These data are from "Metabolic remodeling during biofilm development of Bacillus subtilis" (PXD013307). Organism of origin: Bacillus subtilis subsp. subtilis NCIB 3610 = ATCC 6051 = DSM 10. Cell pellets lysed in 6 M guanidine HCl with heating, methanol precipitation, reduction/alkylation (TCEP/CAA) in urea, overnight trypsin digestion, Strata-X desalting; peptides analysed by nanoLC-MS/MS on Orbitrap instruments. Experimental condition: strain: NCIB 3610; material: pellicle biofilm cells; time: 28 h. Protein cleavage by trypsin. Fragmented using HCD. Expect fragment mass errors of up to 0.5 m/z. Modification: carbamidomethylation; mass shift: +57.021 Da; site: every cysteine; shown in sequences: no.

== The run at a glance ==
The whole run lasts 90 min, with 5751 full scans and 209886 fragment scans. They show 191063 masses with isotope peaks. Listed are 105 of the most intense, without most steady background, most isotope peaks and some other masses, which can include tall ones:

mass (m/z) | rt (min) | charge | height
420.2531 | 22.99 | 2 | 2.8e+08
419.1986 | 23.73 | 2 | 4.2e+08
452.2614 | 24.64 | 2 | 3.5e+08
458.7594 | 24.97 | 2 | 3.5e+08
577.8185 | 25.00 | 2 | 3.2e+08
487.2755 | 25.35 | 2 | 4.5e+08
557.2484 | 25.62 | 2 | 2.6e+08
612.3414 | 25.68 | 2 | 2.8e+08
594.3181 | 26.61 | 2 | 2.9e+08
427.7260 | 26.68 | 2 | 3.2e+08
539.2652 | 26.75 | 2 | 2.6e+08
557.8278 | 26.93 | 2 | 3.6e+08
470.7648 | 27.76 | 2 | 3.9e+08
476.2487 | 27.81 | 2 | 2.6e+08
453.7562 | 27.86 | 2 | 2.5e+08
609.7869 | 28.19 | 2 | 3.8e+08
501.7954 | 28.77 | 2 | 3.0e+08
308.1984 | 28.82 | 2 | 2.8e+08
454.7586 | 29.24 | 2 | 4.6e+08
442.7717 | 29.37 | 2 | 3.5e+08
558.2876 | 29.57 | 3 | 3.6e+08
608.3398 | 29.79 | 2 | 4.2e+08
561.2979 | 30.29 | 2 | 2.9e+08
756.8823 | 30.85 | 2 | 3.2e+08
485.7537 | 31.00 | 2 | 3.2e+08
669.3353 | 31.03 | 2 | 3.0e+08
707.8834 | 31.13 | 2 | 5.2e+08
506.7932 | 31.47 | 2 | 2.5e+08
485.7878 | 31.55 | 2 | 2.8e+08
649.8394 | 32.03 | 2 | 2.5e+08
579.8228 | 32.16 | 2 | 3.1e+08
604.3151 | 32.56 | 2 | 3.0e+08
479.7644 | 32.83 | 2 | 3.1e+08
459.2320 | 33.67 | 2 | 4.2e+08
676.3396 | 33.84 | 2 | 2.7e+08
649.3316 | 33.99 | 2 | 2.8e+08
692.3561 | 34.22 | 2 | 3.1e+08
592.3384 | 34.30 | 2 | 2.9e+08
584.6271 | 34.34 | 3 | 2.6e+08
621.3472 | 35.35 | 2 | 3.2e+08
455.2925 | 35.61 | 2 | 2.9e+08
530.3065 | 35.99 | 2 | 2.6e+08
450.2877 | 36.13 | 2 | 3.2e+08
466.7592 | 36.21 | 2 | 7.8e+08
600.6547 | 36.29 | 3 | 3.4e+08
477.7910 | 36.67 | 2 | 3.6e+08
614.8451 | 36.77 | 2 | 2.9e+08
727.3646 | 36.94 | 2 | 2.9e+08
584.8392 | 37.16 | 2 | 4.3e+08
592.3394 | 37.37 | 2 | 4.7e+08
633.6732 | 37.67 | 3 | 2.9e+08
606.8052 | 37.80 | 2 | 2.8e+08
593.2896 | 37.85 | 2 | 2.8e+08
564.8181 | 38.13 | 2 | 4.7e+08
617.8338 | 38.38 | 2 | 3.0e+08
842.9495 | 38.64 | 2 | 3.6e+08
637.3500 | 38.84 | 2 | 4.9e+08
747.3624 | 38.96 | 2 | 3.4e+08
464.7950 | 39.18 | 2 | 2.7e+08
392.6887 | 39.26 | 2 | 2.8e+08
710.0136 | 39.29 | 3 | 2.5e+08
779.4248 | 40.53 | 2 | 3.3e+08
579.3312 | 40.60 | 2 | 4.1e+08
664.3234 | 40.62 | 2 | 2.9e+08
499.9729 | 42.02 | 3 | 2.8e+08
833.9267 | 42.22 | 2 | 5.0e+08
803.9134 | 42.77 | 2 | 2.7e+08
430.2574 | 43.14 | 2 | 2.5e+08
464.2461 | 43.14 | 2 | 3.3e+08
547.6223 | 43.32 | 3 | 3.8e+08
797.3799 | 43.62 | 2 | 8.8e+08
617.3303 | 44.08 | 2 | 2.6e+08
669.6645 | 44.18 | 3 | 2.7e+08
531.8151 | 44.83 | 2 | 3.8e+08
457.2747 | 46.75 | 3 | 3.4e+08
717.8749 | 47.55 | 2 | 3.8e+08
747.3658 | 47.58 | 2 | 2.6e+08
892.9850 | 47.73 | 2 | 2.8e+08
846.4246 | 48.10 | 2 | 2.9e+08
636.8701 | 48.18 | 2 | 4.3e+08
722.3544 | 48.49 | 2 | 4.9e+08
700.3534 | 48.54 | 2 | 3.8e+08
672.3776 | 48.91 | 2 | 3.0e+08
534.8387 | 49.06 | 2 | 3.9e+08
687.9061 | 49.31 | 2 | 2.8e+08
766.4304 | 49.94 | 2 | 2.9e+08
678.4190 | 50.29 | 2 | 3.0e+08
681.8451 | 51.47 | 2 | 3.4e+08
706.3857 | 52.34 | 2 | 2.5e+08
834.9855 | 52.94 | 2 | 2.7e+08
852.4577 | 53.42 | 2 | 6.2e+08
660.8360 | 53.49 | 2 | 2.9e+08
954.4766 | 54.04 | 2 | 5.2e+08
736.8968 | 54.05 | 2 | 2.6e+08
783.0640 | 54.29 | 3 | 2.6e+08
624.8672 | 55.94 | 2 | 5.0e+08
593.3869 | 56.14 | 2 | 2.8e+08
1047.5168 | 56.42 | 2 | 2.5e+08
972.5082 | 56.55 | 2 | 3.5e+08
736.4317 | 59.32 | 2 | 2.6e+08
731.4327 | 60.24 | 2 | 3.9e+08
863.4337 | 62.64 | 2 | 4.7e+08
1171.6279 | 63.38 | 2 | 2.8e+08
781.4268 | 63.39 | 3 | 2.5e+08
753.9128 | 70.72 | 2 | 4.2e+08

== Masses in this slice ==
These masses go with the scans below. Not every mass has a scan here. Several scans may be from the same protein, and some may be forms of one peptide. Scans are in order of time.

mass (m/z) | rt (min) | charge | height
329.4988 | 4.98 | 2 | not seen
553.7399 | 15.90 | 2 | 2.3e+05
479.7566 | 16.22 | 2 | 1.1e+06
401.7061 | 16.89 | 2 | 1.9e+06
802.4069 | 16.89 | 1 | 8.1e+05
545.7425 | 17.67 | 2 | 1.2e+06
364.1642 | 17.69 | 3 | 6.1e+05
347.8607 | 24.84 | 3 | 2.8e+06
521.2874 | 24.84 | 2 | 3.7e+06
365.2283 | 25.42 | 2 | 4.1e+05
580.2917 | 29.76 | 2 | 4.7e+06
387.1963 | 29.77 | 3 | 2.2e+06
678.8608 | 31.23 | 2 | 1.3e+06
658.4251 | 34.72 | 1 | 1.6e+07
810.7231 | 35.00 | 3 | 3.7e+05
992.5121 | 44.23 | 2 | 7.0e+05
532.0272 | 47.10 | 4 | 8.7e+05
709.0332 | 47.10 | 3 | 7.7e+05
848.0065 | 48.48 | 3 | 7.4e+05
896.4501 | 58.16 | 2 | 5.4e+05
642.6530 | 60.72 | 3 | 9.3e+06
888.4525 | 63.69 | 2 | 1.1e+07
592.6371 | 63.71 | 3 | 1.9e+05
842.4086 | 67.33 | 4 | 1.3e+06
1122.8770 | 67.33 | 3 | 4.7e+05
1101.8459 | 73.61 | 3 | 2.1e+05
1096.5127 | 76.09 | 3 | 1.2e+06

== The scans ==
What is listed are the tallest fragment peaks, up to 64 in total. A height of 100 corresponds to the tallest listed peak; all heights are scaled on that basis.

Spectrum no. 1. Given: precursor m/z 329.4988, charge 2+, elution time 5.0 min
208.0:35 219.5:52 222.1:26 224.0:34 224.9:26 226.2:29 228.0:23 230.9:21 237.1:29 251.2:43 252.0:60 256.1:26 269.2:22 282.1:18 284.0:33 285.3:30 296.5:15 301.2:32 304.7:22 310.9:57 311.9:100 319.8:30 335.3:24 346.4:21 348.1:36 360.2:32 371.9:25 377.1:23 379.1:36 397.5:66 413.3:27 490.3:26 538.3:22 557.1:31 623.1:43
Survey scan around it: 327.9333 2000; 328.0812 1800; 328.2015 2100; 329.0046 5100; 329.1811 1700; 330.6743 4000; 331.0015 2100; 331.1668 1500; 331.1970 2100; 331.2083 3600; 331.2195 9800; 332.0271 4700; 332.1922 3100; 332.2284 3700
Shortlist: unknown

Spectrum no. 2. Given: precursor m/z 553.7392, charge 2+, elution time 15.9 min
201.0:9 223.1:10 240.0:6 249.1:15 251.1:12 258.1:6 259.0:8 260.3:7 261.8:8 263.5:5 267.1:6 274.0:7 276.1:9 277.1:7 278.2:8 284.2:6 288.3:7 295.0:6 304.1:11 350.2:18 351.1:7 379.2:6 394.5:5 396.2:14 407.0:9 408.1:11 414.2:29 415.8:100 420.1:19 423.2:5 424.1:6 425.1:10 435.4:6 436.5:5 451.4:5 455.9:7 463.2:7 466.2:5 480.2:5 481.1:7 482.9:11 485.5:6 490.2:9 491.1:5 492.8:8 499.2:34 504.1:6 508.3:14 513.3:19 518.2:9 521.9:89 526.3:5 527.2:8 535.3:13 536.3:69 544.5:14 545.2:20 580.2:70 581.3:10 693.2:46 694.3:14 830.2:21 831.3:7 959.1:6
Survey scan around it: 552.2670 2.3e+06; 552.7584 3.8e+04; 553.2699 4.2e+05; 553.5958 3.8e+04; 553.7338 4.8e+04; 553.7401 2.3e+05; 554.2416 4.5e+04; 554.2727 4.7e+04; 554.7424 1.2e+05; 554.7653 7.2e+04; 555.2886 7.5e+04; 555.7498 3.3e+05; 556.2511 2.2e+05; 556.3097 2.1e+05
Shortlist:
#1 M(+15.99)EHICGTSR (0.99)
Peak annotations: 249.1 = a2 | 259.0 = b2-H2O | 396.2 = b3-H2O | 414.2 = b3 or b7-H2O 2+ | 415.8 = y7 2+ | 420.1 = y4 | 480.2 = y8 2+ | 527.2 = b4 | 544.5 = precursor-H2O 2+ | 580.2 = y5 | 581.3 = y5 iso1 | 693.2 = y6 | 694.3 = y6 iso1 | 830.2 = y7 | 831.3 = y7 iso1

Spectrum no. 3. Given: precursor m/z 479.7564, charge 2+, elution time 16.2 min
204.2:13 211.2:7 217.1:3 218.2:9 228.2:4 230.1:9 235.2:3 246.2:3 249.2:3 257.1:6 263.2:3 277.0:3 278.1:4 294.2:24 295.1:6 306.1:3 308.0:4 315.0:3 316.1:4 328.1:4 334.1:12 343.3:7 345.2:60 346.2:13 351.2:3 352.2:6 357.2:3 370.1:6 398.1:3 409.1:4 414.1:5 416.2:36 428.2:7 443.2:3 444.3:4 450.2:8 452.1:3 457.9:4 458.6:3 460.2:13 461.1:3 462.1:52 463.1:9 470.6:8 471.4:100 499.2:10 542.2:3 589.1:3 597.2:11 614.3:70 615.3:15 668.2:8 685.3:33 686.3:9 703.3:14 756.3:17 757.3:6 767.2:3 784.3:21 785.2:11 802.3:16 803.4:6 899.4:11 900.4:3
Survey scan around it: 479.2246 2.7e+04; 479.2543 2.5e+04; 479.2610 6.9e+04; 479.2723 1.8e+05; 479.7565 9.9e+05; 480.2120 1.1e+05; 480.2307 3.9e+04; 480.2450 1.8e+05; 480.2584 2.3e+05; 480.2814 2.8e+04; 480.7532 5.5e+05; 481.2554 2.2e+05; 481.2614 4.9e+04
Shortlist:
#1 RVNEDAVR (0.99)
Peak annotations: 228.2 = a2 | 257.1 = y2-NH3 | 328.1 = y3-NH3 | 345.2 = y3 | 370.1 = b3 | 443.2 = y4-NH3 | 460.2 = y4 | 461.1 = y4 iso1 | 470.6 = precursor-H2O 2+ | 499.2 = b4 | 597.2 = b5-NH3 | 614.3 = b5 | 615.3 = b5 iso1 | 668.2 = b6-NH3 | 685.3 = b6 | 703.3 = y6 | 756.3 = a7 | 784.3 = b7 | 785.2 = b7 iso1 | 802.3 = y7 | 803.4 = y7 iso1

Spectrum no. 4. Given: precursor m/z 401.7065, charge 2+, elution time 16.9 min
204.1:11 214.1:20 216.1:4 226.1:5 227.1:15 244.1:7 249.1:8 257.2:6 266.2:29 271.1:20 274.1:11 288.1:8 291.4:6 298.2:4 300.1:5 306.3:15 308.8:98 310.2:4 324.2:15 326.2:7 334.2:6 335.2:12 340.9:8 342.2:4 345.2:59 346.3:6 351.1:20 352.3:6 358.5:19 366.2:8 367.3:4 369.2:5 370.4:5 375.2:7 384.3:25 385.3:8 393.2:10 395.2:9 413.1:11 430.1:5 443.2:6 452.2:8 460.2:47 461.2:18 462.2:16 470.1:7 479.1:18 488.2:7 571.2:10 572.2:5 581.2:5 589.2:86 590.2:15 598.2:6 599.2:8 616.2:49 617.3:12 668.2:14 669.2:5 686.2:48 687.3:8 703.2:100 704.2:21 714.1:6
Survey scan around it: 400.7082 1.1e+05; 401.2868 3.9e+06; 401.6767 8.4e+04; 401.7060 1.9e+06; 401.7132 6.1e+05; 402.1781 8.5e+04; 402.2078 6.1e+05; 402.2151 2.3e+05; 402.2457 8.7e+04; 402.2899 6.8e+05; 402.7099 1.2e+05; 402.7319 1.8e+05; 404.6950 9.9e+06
Relative to scan 3, the neutral mass is about 156.10 Da lighter. Shared peaks include that scan's y3, y4 and y6. Shifted by that mass: scan 3's b3 to 214.1 (b2 here).
Shortlist:
#1 VNEDAVR (0.99)
Peak annotations: 214.1 = b2 | 274.1 = y2 | 326.2 = b3-NH3 | 345.2 = y3 | 430.1 = a4 | 443.2 = y4-NH3 | 460.2 = y4 | 461.2 = y4 iso1 | 571.2 = y5-H2O | 589.2 = y5 | 590.2 = y5 iso1 | 686.2 = y6-NH3 | 687.3 = y6-NH3 iso1 | 703.2 = y6 | 704.2 = y6 iso1

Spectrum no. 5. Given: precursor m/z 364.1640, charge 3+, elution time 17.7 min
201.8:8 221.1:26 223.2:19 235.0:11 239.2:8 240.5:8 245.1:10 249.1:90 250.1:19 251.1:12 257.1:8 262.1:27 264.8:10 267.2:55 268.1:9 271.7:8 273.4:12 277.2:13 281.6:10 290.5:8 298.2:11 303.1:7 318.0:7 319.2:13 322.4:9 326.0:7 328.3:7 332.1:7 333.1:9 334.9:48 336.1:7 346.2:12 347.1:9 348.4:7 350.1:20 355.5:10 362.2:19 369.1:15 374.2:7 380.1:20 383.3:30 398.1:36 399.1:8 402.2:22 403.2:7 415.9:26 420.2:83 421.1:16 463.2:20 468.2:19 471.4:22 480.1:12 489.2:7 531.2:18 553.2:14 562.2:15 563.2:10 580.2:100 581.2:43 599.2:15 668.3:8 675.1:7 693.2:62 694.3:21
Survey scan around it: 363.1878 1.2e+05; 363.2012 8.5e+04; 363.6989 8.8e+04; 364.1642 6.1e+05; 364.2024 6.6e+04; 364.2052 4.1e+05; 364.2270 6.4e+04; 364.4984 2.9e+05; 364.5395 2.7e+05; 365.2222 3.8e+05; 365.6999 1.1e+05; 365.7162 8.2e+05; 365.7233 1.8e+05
Against scan 2, the neutral mass is about 15.99 Da lighter. Recurring here: scan 2's y4, y5, y6, y7 2+ and y8 2+.
Shortlist:
#1 MEHICGTSR (0.99)
Peak annotations: 245.1 = y2-NH3 | 262.1 = y2 | 290.5 = y5 2+ | 346.2 = y3-NH3 | 380.1 = b3-H2O | 398.1 = b3 | 399.1 = b3 iso1 | 415.9 = y7 2+ | 420.2 = y4 | 421.1 = y4 iso1 | 480.1 = y8 2+ | 580.2 = y5 | 581.2 = y5 iso1 | 693.2 = y6 | 694.3 = y6 iso1

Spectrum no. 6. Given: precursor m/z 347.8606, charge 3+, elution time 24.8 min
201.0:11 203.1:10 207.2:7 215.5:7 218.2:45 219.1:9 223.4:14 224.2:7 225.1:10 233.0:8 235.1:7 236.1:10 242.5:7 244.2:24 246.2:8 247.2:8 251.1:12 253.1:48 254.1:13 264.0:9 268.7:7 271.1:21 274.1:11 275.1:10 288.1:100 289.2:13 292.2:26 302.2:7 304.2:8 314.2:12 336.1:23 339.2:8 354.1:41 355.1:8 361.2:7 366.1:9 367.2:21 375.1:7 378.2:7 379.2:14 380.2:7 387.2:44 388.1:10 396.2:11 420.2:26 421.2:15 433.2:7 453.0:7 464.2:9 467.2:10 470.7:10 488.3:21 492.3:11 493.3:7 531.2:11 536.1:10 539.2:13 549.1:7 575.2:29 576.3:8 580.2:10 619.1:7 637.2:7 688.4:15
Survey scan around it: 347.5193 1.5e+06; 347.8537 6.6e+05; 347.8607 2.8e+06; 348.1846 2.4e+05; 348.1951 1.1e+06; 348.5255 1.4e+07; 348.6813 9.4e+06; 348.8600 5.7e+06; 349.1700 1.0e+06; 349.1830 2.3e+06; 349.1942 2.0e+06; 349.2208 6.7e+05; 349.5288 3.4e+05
Shortlist:
#1 TDHISTVLR (0.99)
Peak annotations: 271.1 = y2-NH3 | 288.1 = y2 | 354.1 = b3 | 355.1 = b3 iso1 | 387.2 = y3 | 388.1 = y3 iso1 | 467.2 = b4 | 470.7 = y8 2+ | 488.3 = y4 | 575.2 = y5 | 576.3 = y5 iso1 | 637.2 = b6-H2O | 688.4 = y6

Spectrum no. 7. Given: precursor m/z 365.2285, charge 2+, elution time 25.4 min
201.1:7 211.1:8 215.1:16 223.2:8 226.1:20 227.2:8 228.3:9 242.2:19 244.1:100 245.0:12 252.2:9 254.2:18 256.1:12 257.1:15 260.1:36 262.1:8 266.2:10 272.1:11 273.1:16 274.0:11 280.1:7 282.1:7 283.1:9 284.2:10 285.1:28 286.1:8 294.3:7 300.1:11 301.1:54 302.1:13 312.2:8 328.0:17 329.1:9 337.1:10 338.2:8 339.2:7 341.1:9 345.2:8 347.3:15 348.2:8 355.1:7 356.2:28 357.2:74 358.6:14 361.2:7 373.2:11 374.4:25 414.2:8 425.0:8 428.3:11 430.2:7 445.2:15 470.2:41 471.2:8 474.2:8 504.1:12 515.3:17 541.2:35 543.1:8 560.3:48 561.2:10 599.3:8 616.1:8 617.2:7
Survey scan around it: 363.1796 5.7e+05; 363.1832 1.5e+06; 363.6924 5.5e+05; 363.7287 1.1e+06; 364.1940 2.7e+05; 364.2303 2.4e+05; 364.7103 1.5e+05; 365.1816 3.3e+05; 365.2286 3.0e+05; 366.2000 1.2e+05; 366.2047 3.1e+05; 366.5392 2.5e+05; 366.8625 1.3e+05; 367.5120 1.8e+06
Shortlist:
#1 TISAPLK (0.55)
Peak annotations: 215.1 = b2 | 260.1 = y2 | 284.2 = b3-H2O | 302.1 = b3 | 355.1 = b4-H2O | 356.2 = precursor-H2O 2+ | 357.2 = y3 | 373.2 = b4 | 428.3 = y4 | 470.2 = b5 | 471.2 = b5 iso1 | 515.3 = y5

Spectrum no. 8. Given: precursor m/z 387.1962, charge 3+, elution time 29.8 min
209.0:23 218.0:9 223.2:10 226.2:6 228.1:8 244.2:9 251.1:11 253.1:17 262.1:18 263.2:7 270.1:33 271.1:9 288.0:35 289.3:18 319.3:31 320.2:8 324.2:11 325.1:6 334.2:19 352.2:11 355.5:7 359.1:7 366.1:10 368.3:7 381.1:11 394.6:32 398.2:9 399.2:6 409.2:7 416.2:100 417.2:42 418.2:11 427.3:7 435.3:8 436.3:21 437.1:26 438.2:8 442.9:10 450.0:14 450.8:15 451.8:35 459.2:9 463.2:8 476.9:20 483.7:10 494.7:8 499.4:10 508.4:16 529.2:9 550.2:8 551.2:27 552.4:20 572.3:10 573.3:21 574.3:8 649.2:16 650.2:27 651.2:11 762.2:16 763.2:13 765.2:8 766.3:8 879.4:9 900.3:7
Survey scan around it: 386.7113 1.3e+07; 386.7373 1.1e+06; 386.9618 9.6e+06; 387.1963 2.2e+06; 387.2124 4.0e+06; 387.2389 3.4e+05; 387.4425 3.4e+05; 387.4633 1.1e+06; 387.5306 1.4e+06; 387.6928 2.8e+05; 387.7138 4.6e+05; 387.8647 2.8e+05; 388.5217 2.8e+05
Shortlist:
#1 GSIDHVFDAAK (0.99)
Peak annotations: 218.0 = y2 | 368.3 = y10 3+ | 394.6 = y7 2+ | 427.3 = b8-H2O 2+ | 436.3 = b8 2+ | 451.8 = y8 2+ | 508.4 = y9 2+ | 551.2 = y5 | 650.2 = y6 | 651.2 = y6 iso1

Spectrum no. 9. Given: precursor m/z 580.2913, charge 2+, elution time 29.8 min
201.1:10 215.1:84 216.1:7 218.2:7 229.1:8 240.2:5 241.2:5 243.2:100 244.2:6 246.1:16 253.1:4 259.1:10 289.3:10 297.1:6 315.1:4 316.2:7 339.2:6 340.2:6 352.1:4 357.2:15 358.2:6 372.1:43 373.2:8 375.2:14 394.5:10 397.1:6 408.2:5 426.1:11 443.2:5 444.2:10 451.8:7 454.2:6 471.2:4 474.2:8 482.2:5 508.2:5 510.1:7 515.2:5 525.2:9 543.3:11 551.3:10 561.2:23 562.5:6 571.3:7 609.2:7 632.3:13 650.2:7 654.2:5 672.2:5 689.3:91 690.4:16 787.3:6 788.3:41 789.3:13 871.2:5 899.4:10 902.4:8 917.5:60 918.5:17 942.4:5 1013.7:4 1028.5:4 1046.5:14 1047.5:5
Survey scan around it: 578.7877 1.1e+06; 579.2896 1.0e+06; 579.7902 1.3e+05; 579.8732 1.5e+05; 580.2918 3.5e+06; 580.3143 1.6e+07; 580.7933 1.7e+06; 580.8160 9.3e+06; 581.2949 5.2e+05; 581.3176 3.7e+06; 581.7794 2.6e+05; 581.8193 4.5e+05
Same neutral mass as scan 8, at another charge and at about the same time. Shared peaks include that scan's y2, y5, y6, y7 2+, y8 2+ and y9 2+.
Shortlist:
#1 GSIDHVFDAAK (0.90)
Peak annotations: 201.1 = y2-NH3 | 218.2 = y2 | 240.2 = b3-H2O | 289.3 = y3 | 394.5 = y7 2+ | 451.8 = y8 2+ | 508.2 = y9 2+ | 510.1 = b5 | 551.3 = y5 | 609.2 = b6 | 632.3 = y6-H2O | 650.2 = y6 | 787.3 = y7 | 871.2 = b8 | 902.4 = y8 | 942.4 = b9 | 1013.7 = b10

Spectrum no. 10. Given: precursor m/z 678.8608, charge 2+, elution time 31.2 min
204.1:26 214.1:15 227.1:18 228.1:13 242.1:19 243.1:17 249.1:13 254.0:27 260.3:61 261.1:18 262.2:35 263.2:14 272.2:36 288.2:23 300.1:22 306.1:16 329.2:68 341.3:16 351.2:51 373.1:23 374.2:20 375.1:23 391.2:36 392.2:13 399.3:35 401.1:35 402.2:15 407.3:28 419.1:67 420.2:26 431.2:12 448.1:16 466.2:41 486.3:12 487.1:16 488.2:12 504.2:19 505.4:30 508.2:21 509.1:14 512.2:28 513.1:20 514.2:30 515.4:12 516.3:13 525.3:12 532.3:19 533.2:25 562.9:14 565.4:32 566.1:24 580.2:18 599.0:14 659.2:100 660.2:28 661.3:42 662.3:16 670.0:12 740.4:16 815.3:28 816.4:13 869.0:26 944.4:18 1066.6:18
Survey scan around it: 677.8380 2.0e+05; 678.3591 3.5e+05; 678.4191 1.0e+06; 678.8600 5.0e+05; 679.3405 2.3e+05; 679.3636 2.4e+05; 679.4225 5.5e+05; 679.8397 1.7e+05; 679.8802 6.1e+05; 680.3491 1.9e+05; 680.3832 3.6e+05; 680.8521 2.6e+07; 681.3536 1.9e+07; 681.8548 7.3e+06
Shortlist:
#1 VAELEGVPGASATR (0.60)
Peak annotations: 272.2 = a3 | 300.1 = b3 | 487.1 = y5-H2O | 505.4 = y5 | 514.2 = a5 | 599.0 = b6 | 659.2 = y7 | 660.2 = y7 iso1 | 670.0 = precursor-H2O 2+ | 815.3 = y9 | 816.4 = y9 iso1 | 944.4 = y10

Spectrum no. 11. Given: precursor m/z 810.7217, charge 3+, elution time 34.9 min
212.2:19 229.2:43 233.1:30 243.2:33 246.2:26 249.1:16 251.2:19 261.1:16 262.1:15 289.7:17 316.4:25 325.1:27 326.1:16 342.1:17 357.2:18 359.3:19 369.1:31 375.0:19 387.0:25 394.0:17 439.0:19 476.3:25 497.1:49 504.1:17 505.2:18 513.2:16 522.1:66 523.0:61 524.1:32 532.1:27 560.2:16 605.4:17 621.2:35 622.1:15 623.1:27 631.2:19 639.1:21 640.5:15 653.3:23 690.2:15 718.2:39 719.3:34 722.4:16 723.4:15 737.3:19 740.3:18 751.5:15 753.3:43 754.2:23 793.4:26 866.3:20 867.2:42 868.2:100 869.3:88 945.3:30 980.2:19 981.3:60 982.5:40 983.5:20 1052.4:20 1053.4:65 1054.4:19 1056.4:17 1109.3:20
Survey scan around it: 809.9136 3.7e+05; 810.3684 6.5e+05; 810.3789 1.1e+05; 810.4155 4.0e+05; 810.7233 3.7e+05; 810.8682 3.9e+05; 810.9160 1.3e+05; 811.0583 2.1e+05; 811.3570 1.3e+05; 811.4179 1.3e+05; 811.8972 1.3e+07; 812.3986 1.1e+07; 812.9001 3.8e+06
Shortlist:
#1 MAEQQTNHITMTVNLSANSPSR (0.90)
Peak annotations: 342.1 = y3-NH3 | 359.3 = y3 | 560.2 = y5 | 631.2 = y6 | 639.1 = y12 2+ | 718.2 = y7 | 945.3 = y9 | 1053.4 = b9 | 1054.4 = b9 iso1

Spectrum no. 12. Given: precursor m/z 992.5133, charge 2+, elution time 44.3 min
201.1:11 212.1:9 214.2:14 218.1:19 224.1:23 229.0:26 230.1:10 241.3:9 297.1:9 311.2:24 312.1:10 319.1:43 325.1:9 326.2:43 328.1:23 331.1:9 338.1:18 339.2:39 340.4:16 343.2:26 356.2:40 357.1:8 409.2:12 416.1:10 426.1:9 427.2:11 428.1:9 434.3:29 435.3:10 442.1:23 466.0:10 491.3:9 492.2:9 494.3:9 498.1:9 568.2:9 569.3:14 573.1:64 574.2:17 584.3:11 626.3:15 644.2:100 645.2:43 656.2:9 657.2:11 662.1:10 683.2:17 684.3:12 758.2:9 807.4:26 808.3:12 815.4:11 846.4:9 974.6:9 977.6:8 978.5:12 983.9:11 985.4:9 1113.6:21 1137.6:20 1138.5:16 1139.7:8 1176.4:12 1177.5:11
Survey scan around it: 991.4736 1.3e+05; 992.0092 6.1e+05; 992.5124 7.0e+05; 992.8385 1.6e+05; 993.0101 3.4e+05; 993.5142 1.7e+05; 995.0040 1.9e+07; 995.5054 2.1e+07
Shortlist: unassigned

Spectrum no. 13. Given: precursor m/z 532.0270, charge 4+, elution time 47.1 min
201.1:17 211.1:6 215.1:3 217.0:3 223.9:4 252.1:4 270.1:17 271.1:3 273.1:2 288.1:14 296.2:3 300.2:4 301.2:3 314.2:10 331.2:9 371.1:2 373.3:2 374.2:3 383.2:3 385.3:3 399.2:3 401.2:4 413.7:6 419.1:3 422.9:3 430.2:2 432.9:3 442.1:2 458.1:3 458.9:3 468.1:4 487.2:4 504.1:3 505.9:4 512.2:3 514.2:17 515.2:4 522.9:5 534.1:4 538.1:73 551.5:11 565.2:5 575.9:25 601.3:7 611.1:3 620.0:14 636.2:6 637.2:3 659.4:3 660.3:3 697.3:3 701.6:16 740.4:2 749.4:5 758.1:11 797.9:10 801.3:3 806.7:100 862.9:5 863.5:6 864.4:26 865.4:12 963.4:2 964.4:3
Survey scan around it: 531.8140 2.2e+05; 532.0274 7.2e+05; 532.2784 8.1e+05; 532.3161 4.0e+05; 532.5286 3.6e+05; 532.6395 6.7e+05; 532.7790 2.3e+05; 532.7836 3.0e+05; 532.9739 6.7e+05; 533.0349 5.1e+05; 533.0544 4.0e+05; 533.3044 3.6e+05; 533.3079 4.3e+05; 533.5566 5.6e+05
Shortlist:
#1 LSSLLPLYHWAGPDEDRR (0.99)
Peak annotations: 201.1 = b2 | 270.1 = b3-H2O | 288.1 = b3 | 314.2 = y2-NH3 | 331.2 = y2 | 383.2 = b4-H2O | 401.2 = b4 | 514.2 = b5 | 515.2 = b5 iso1 | 538.1 = y13 3+ | 551.5 = y9 2+ | 575.9 = y14 3+ | 620.0 = y10 2+ | 701.6 = y11 2+ | 758.1 = y12 2+ | 806.7 = y13 2+ | 862.9 = y14 2+

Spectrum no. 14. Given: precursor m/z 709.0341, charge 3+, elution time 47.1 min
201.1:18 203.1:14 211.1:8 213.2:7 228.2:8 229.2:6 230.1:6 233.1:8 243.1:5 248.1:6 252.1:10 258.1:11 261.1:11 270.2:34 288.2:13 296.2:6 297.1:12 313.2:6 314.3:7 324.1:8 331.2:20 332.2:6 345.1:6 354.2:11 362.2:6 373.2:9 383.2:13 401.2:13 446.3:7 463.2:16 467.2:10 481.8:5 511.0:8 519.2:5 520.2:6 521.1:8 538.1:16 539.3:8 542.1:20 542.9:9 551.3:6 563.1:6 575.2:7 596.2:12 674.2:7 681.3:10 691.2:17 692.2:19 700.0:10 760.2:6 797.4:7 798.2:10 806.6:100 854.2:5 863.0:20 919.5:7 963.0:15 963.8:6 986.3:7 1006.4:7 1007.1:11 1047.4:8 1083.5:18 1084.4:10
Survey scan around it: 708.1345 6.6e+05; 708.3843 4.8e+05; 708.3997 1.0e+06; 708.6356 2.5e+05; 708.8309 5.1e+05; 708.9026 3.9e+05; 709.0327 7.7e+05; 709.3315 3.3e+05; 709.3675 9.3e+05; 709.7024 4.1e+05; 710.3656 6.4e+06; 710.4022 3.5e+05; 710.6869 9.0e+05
The same neutral mass as scan 13, in a different charge state and at about the same time. Shared peaks include scan 13's b2, b3, b4, y2, y9 2+, y13 2+, y13 3+ and y14 2+.
Shortlist:
#1 LSSLLPLYHWAGPDEDRR (0.99)
Peak annotations: 201.1 = b2 | 270.2 = b3-H2O | 288.2 = b3 | 313.2 = y2-H2O | 314.3 = y2-NH3 | 331.2 = y2 | 373.2 = a4 | 383.2 = b4-H2O | 401.2 = b4 | 446.3 = y3 | 538.1 = y13 3+ | 551.3 = y9 2+ | 575.2 = y4 | 806.6 = y13 2+ | 863.0 = y14 2+ | 919.5 = y15 2+ | 963.0 = y16 2+

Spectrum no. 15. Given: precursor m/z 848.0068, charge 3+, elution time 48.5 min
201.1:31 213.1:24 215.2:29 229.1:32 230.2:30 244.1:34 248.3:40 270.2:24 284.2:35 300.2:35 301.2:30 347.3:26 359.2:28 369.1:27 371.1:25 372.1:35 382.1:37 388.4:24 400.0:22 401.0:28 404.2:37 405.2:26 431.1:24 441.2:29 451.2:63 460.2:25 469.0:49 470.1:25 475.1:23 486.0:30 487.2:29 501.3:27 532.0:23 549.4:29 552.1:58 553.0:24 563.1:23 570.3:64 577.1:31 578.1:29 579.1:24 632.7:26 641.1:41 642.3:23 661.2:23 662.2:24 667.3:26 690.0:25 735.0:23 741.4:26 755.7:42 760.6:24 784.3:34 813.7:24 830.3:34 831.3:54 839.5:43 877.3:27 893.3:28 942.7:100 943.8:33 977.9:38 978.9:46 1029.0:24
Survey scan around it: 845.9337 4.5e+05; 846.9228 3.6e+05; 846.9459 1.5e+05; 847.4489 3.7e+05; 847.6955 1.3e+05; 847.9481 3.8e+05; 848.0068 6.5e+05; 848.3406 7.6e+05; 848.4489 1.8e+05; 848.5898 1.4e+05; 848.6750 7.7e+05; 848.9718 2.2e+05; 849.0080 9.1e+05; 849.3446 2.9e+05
Shortlist: unassigned

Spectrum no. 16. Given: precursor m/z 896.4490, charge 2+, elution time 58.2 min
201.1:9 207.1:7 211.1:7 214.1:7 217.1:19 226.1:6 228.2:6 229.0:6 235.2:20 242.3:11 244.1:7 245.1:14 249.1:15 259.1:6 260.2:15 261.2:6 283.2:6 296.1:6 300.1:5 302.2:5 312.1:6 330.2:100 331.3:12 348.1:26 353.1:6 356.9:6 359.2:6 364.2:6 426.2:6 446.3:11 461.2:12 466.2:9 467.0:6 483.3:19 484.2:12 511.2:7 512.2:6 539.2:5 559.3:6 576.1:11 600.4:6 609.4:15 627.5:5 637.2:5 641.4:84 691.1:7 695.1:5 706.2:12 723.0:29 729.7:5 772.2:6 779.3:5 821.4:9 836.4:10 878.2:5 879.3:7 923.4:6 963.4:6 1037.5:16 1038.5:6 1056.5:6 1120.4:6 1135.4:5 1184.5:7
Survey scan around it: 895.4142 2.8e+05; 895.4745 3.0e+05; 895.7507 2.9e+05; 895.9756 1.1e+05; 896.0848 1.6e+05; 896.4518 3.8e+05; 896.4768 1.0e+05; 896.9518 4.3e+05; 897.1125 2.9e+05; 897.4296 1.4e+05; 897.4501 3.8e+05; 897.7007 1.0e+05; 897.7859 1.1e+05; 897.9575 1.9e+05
Shortlist:
#1 FSLYPM(+15.99)TDDFISVIK (0.99)
Peak annotations: 207.1 = a2 | 217.1 = b2-H2O | 235.2 = b2 | 242.3 = y2-H2O | 260.2 = y2 | 330.2 = b3-H2O | 348.1 = b3 | 359.2 = y3 | 446.3 = y4 | 483.3 = a4 | 511.2 = b4 | 559.3 = y5 | 641.4 = y11 2+ | 706.2 = y6 | 723.0 = y12 2+ | 779.3 = y13 2+ | 821.4 = y7 | 1037.5 = y9 | 1038.5 = y9 iso1 | 1184.5 = y10

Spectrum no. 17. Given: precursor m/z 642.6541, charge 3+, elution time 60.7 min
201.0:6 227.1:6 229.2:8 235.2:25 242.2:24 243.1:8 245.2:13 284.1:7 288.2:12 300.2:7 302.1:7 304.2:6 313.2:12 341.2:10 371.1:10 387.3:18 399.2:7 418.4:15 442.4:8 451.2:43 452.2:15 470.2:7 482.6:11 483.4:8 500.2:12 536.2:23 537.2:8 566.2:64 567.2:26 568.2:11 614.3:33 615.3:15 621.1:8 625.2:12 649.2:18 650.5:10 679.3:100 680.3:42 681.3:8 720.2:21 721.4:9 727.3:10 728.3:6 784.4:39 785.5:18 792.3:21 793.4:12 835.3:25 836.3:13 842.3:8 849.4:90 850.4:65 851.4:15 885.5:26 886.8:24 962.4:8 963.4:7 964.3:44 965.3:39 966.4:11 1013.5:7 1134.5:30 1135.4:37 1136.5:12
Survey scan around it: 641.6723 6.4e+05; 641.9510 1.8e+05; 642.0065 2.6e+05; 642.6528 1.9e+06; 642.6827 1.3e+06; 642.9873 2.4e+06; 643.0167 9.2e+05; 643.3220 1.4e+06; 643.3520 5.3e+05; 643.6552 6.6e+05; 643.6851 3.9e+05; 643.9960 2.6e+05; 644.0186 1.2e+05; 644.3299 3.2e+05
Shortlist: unassigned

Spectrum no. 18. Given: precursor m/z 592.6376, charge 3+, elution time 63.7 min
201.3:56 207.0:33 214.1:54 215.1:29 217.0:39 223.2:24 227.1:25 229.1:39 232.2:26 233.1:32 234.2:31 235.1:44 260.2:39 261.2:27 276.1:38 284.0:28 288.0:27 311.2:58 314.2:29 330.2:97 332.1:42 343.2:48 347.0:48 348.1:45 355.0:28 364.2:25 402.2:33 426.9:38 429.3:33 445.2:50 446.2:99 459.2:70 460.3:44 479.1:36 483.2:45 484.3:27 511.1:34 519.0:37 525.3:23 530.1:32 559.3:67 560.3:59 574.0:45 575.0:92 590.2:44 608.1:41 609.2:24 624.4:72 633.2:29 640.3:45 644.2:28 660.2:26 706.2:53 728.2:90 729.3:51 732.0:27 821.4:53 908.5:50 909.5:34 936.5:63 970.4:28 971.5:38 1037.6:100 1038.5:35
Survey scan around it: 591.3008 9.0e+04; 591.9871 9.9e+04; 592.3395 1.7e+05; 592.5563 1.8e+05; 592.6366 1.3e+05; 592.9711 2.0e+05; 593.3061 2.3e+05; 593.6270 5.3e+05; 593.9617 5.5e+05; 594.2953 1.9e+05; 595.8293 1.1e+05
Compared with scan 16, this peptide measures about 15.99 Da lighter. Shared peaks include that scan's b2, b4, y2, y4, y5, y7 and y9. Shifted by that mass, divided by the ion's charge: that scan's y11 2+ to 633.2.
Shortlist:
#1 FSLYPMTDDFISVIK (0.99)
Peak annotations: 207.0 = a2 | 235.1 = b2 | 260.2 = y2 | 446.2 = y4 | 511.1 = b4 | 559.3 = y5 | 633.2 = y11 2+ | 821.4 = y7 | 936.5 = y8 | 1037.6 = y9 | 1038.5 = y9 iso1

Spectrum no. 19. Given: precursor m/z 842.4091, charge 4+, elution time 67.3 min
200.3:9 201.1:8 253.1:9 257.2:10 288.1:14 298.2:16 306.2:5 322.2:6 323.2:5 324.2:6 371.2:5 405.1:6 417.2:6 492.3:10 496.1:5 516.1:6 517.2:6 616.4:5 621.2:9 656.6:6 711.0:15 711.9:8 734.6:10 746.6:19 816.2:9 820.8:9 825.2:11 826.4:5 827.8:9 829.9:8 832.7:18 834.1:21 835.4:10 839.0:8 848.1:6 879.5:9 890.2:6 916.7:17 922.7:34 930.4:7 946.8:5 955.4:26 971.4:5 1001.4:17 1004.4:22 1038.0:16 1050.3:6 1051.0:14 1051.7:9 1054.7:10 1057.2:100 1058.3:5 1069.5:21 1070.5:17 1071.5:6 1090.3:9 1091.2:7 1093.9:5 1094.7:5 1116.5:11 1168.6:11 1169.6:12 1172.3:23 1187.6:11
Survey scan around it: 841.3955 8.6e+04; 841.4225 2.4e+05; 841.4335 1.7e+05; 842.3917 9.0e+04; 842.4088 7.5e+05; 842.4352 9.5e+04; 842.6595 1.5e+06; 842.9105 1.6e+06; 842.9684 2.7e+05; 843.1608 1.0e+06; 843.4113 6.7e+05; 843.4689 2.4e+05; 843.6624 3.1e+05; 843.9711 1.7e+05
Shortlist:
#1 AQGTFVQGVHYASELDGDAHDVFSTLEAVFR (0.99)
Peak annotations: 200.3 = b2 | 257.2 = b3 | 322.2 = y2 | 492.3 = y4 | 621.2 = y5 | 711.0 = y12 2+ | 734.6 = y6 | 746.6 = y13 2+ | 832.7 = y15 2+ | 835.4 = y7 | 879.5 = y24 3+ | 890.2 = y16 2+ | 922.7 = y8 | 946.8 = y17 2+ | 1054.7 = y19 2+ | 1069.5 = y9 | 1070.5 = y9 iso1 | 1090.3 = y20 2+ | 1168.6 = y10

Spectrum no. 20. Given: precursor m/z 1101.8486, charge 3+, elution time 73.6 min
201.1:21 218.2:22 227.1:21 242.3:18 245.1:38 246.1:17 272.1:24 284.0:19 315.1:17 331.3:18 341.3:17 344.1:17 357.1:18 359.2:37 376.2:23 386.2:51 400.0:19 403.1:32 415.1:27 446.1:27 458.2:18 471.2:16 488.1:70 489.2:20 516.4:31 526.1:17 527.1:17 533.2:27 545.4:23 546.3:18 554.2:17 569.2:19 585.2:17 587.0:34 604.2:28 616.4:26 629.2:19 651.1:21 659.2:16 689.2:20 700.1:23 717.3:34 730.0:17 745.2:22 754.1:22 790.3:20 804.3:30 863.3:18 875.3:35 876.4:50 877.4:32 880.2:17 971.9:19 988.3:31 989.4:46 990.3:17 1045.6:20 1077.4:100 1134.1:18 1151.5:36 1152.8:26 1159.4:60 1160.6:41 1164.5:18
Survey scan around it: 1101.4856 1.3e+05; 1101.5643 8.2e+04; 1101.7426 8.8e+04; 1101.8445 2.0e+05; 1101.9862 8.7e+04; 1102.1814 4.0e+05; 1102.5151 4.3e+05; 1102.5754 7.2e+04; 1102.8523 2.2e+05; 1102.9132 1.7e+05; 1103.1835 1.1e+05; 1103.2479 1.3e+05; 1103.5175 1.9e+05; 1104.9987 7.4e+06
Shortlist:
#1 AEAPCQFALYPMNEPDYM(+15.99)GLIMEAVDIAK (0.50)
#2 AEAPCQFALYPM(+15.99)NEPDYMGLIMEAVDIAK (0.40)
The doubt is over which residue is modified.
Peak annotations for the leading candidate: 201.1 = b2 | 218.2 = y2 | 272.1 = b3 | 331.3 = y3 | 446.1 = y4 | 545.4 = y5 | 616.4 = y6 | 629.2 = a6 | 745.2 = y7 | 804.3 = b7 | 875.3 = b8 | 876.4 = y8 | 877.4 = y8 iso1 | 988.3 = b9 | 989.4 = y9 | 990.3 = y9 iso1 | 1077.4 = y19 2+ | 1151.5 = b10 | 1159.4 = y11 | 1160.6 = y11 iso1

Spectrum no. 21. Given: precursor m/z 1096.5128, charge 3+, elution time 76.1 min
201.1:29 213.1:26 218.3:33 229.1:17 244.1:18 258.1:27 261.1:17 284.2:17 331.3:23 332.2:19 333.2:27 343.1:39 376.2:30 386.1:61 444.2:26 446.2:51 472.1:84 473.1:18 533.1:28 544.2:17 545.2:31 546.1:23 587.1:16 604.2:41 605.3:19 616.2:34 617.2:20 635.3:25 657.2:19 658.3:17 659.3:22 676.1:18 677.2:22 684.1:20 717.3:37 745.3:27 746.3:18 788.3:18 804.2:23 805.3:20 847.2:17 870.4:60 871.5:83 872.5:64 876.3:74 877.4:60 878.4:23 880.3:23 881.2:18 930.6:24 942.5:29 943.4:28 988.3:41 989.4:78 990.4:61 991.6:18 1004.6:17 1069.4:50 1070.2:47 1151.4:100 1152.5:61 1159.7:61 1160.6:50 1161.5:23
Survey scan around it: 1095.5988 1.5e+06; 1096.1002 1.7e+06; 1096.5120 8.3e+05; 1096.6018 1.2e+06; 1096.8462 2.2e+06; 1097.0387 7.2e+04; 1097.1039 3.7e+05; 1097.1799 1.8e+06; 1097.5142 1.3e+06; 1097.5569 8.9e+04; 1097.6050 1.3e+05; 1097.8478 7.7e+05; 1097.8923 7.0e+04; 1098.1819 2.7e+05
Shortlist:
#1 AEAPCQFALYPMNEPDYMGLIMEAVDIAK (0.99)
Peak annotations: 201.1 = b2 or y2-NH3 | 331.3 = y3 | 446.2 = y4 | 545.2 = y5 | 616.2 = y6 | 657.2 = b6 | 745.3 = y7 | 804.2 = b7 | 847.2 = a8 | 876.3 = y8 | 988.3 = b9 | 989.4 = y9 | 990.4 = y9 iso1 | 1069.4 = y19 2+ | 1151.4 = b10 | 1152.5 = b10 iso1 | 1159.7 = y11 | 1160.6 = y11 iso1

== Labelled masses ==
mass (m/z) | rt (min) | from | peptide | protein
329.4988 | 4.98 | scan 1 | not assigned | -
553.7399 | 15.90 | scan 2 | M(+15.99)EHICGTSR | ykoF
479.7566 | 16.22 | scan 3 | RVNEDAVR | ykoF
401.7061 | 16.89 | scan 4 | VNEDAVR | ykoF
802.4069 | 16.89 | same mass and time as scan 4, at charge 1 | VNEDAVR | ykoF
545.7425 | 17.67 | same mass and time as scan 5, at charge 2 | MEHICGTSR | ykoF
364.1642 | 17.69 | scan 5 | MEHICGTSR | ykoF
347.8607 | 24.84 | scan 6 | TDHISTVLR | ykoF
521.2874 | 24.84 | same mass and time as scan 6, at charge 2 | TDHISTVLR | ykoF
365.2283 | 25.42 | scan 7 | TISAPLK (uncertain) | rbsB, if the peptide is right
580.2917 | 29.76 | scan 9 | GSIDHVFDAAK | ykoF
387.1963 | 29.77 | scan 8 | GSIDHVFDAAK | ykoF
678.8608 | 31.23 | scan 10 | VAELEGVPGASATR (uncertain) | rbsB, if the peptide is right
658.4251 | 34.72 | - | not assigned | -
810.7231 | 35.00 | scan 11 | MAEQQTNHITMTVNLSANSPSR | ykoF
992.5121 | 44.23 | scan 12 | not assigned | -
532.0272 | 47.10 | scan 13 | LSSLLPLYHWAGPDEDRR | iolH
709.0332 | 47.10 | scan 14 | LSSLLPLYHWAGPDEDRR | iolH
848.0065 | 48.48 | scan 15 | not assigned | -
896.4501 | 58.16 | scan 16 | FSLYPM(+15.99)TDDFISVIK | ykoF
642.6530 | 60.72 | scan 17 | not assigned | -
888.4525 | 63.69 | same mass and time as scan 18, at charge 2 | FSLYPMTDDFISVIK | ykoF
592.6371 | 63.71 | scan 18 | FSLYPMTDDFISVIK | ykoF
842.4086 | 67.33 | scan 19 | AQGTFVQGVHYASELDGDAHDVFSTLEAVFR | ykoF
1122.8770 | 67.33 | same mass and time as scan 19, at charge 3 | AQGTFVQGVHYASELDGDAHDVFSTLEAVFR | ykoF
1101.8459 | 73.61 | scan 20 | AEAPCQFALYPMNEPDYM(+15.99)GLIMEAVDIAK (site uncertain) | ykoF
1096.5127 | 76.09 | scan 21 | AEAPCQFALYPMNEPDYMGLIMEAVDIAK | ykoF

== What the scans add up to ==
- Scans 2, 3, 4, 5, 6, 8, 9, 11, 16, 18, 19, 20 and 21: 9 peptides of Putative HMP/thiamine-binding protein YkoF (ykoF, O34911). These scans cover residues 1-9, 15-29, 44-63, 102-109 and 113-194 of its 200 residues.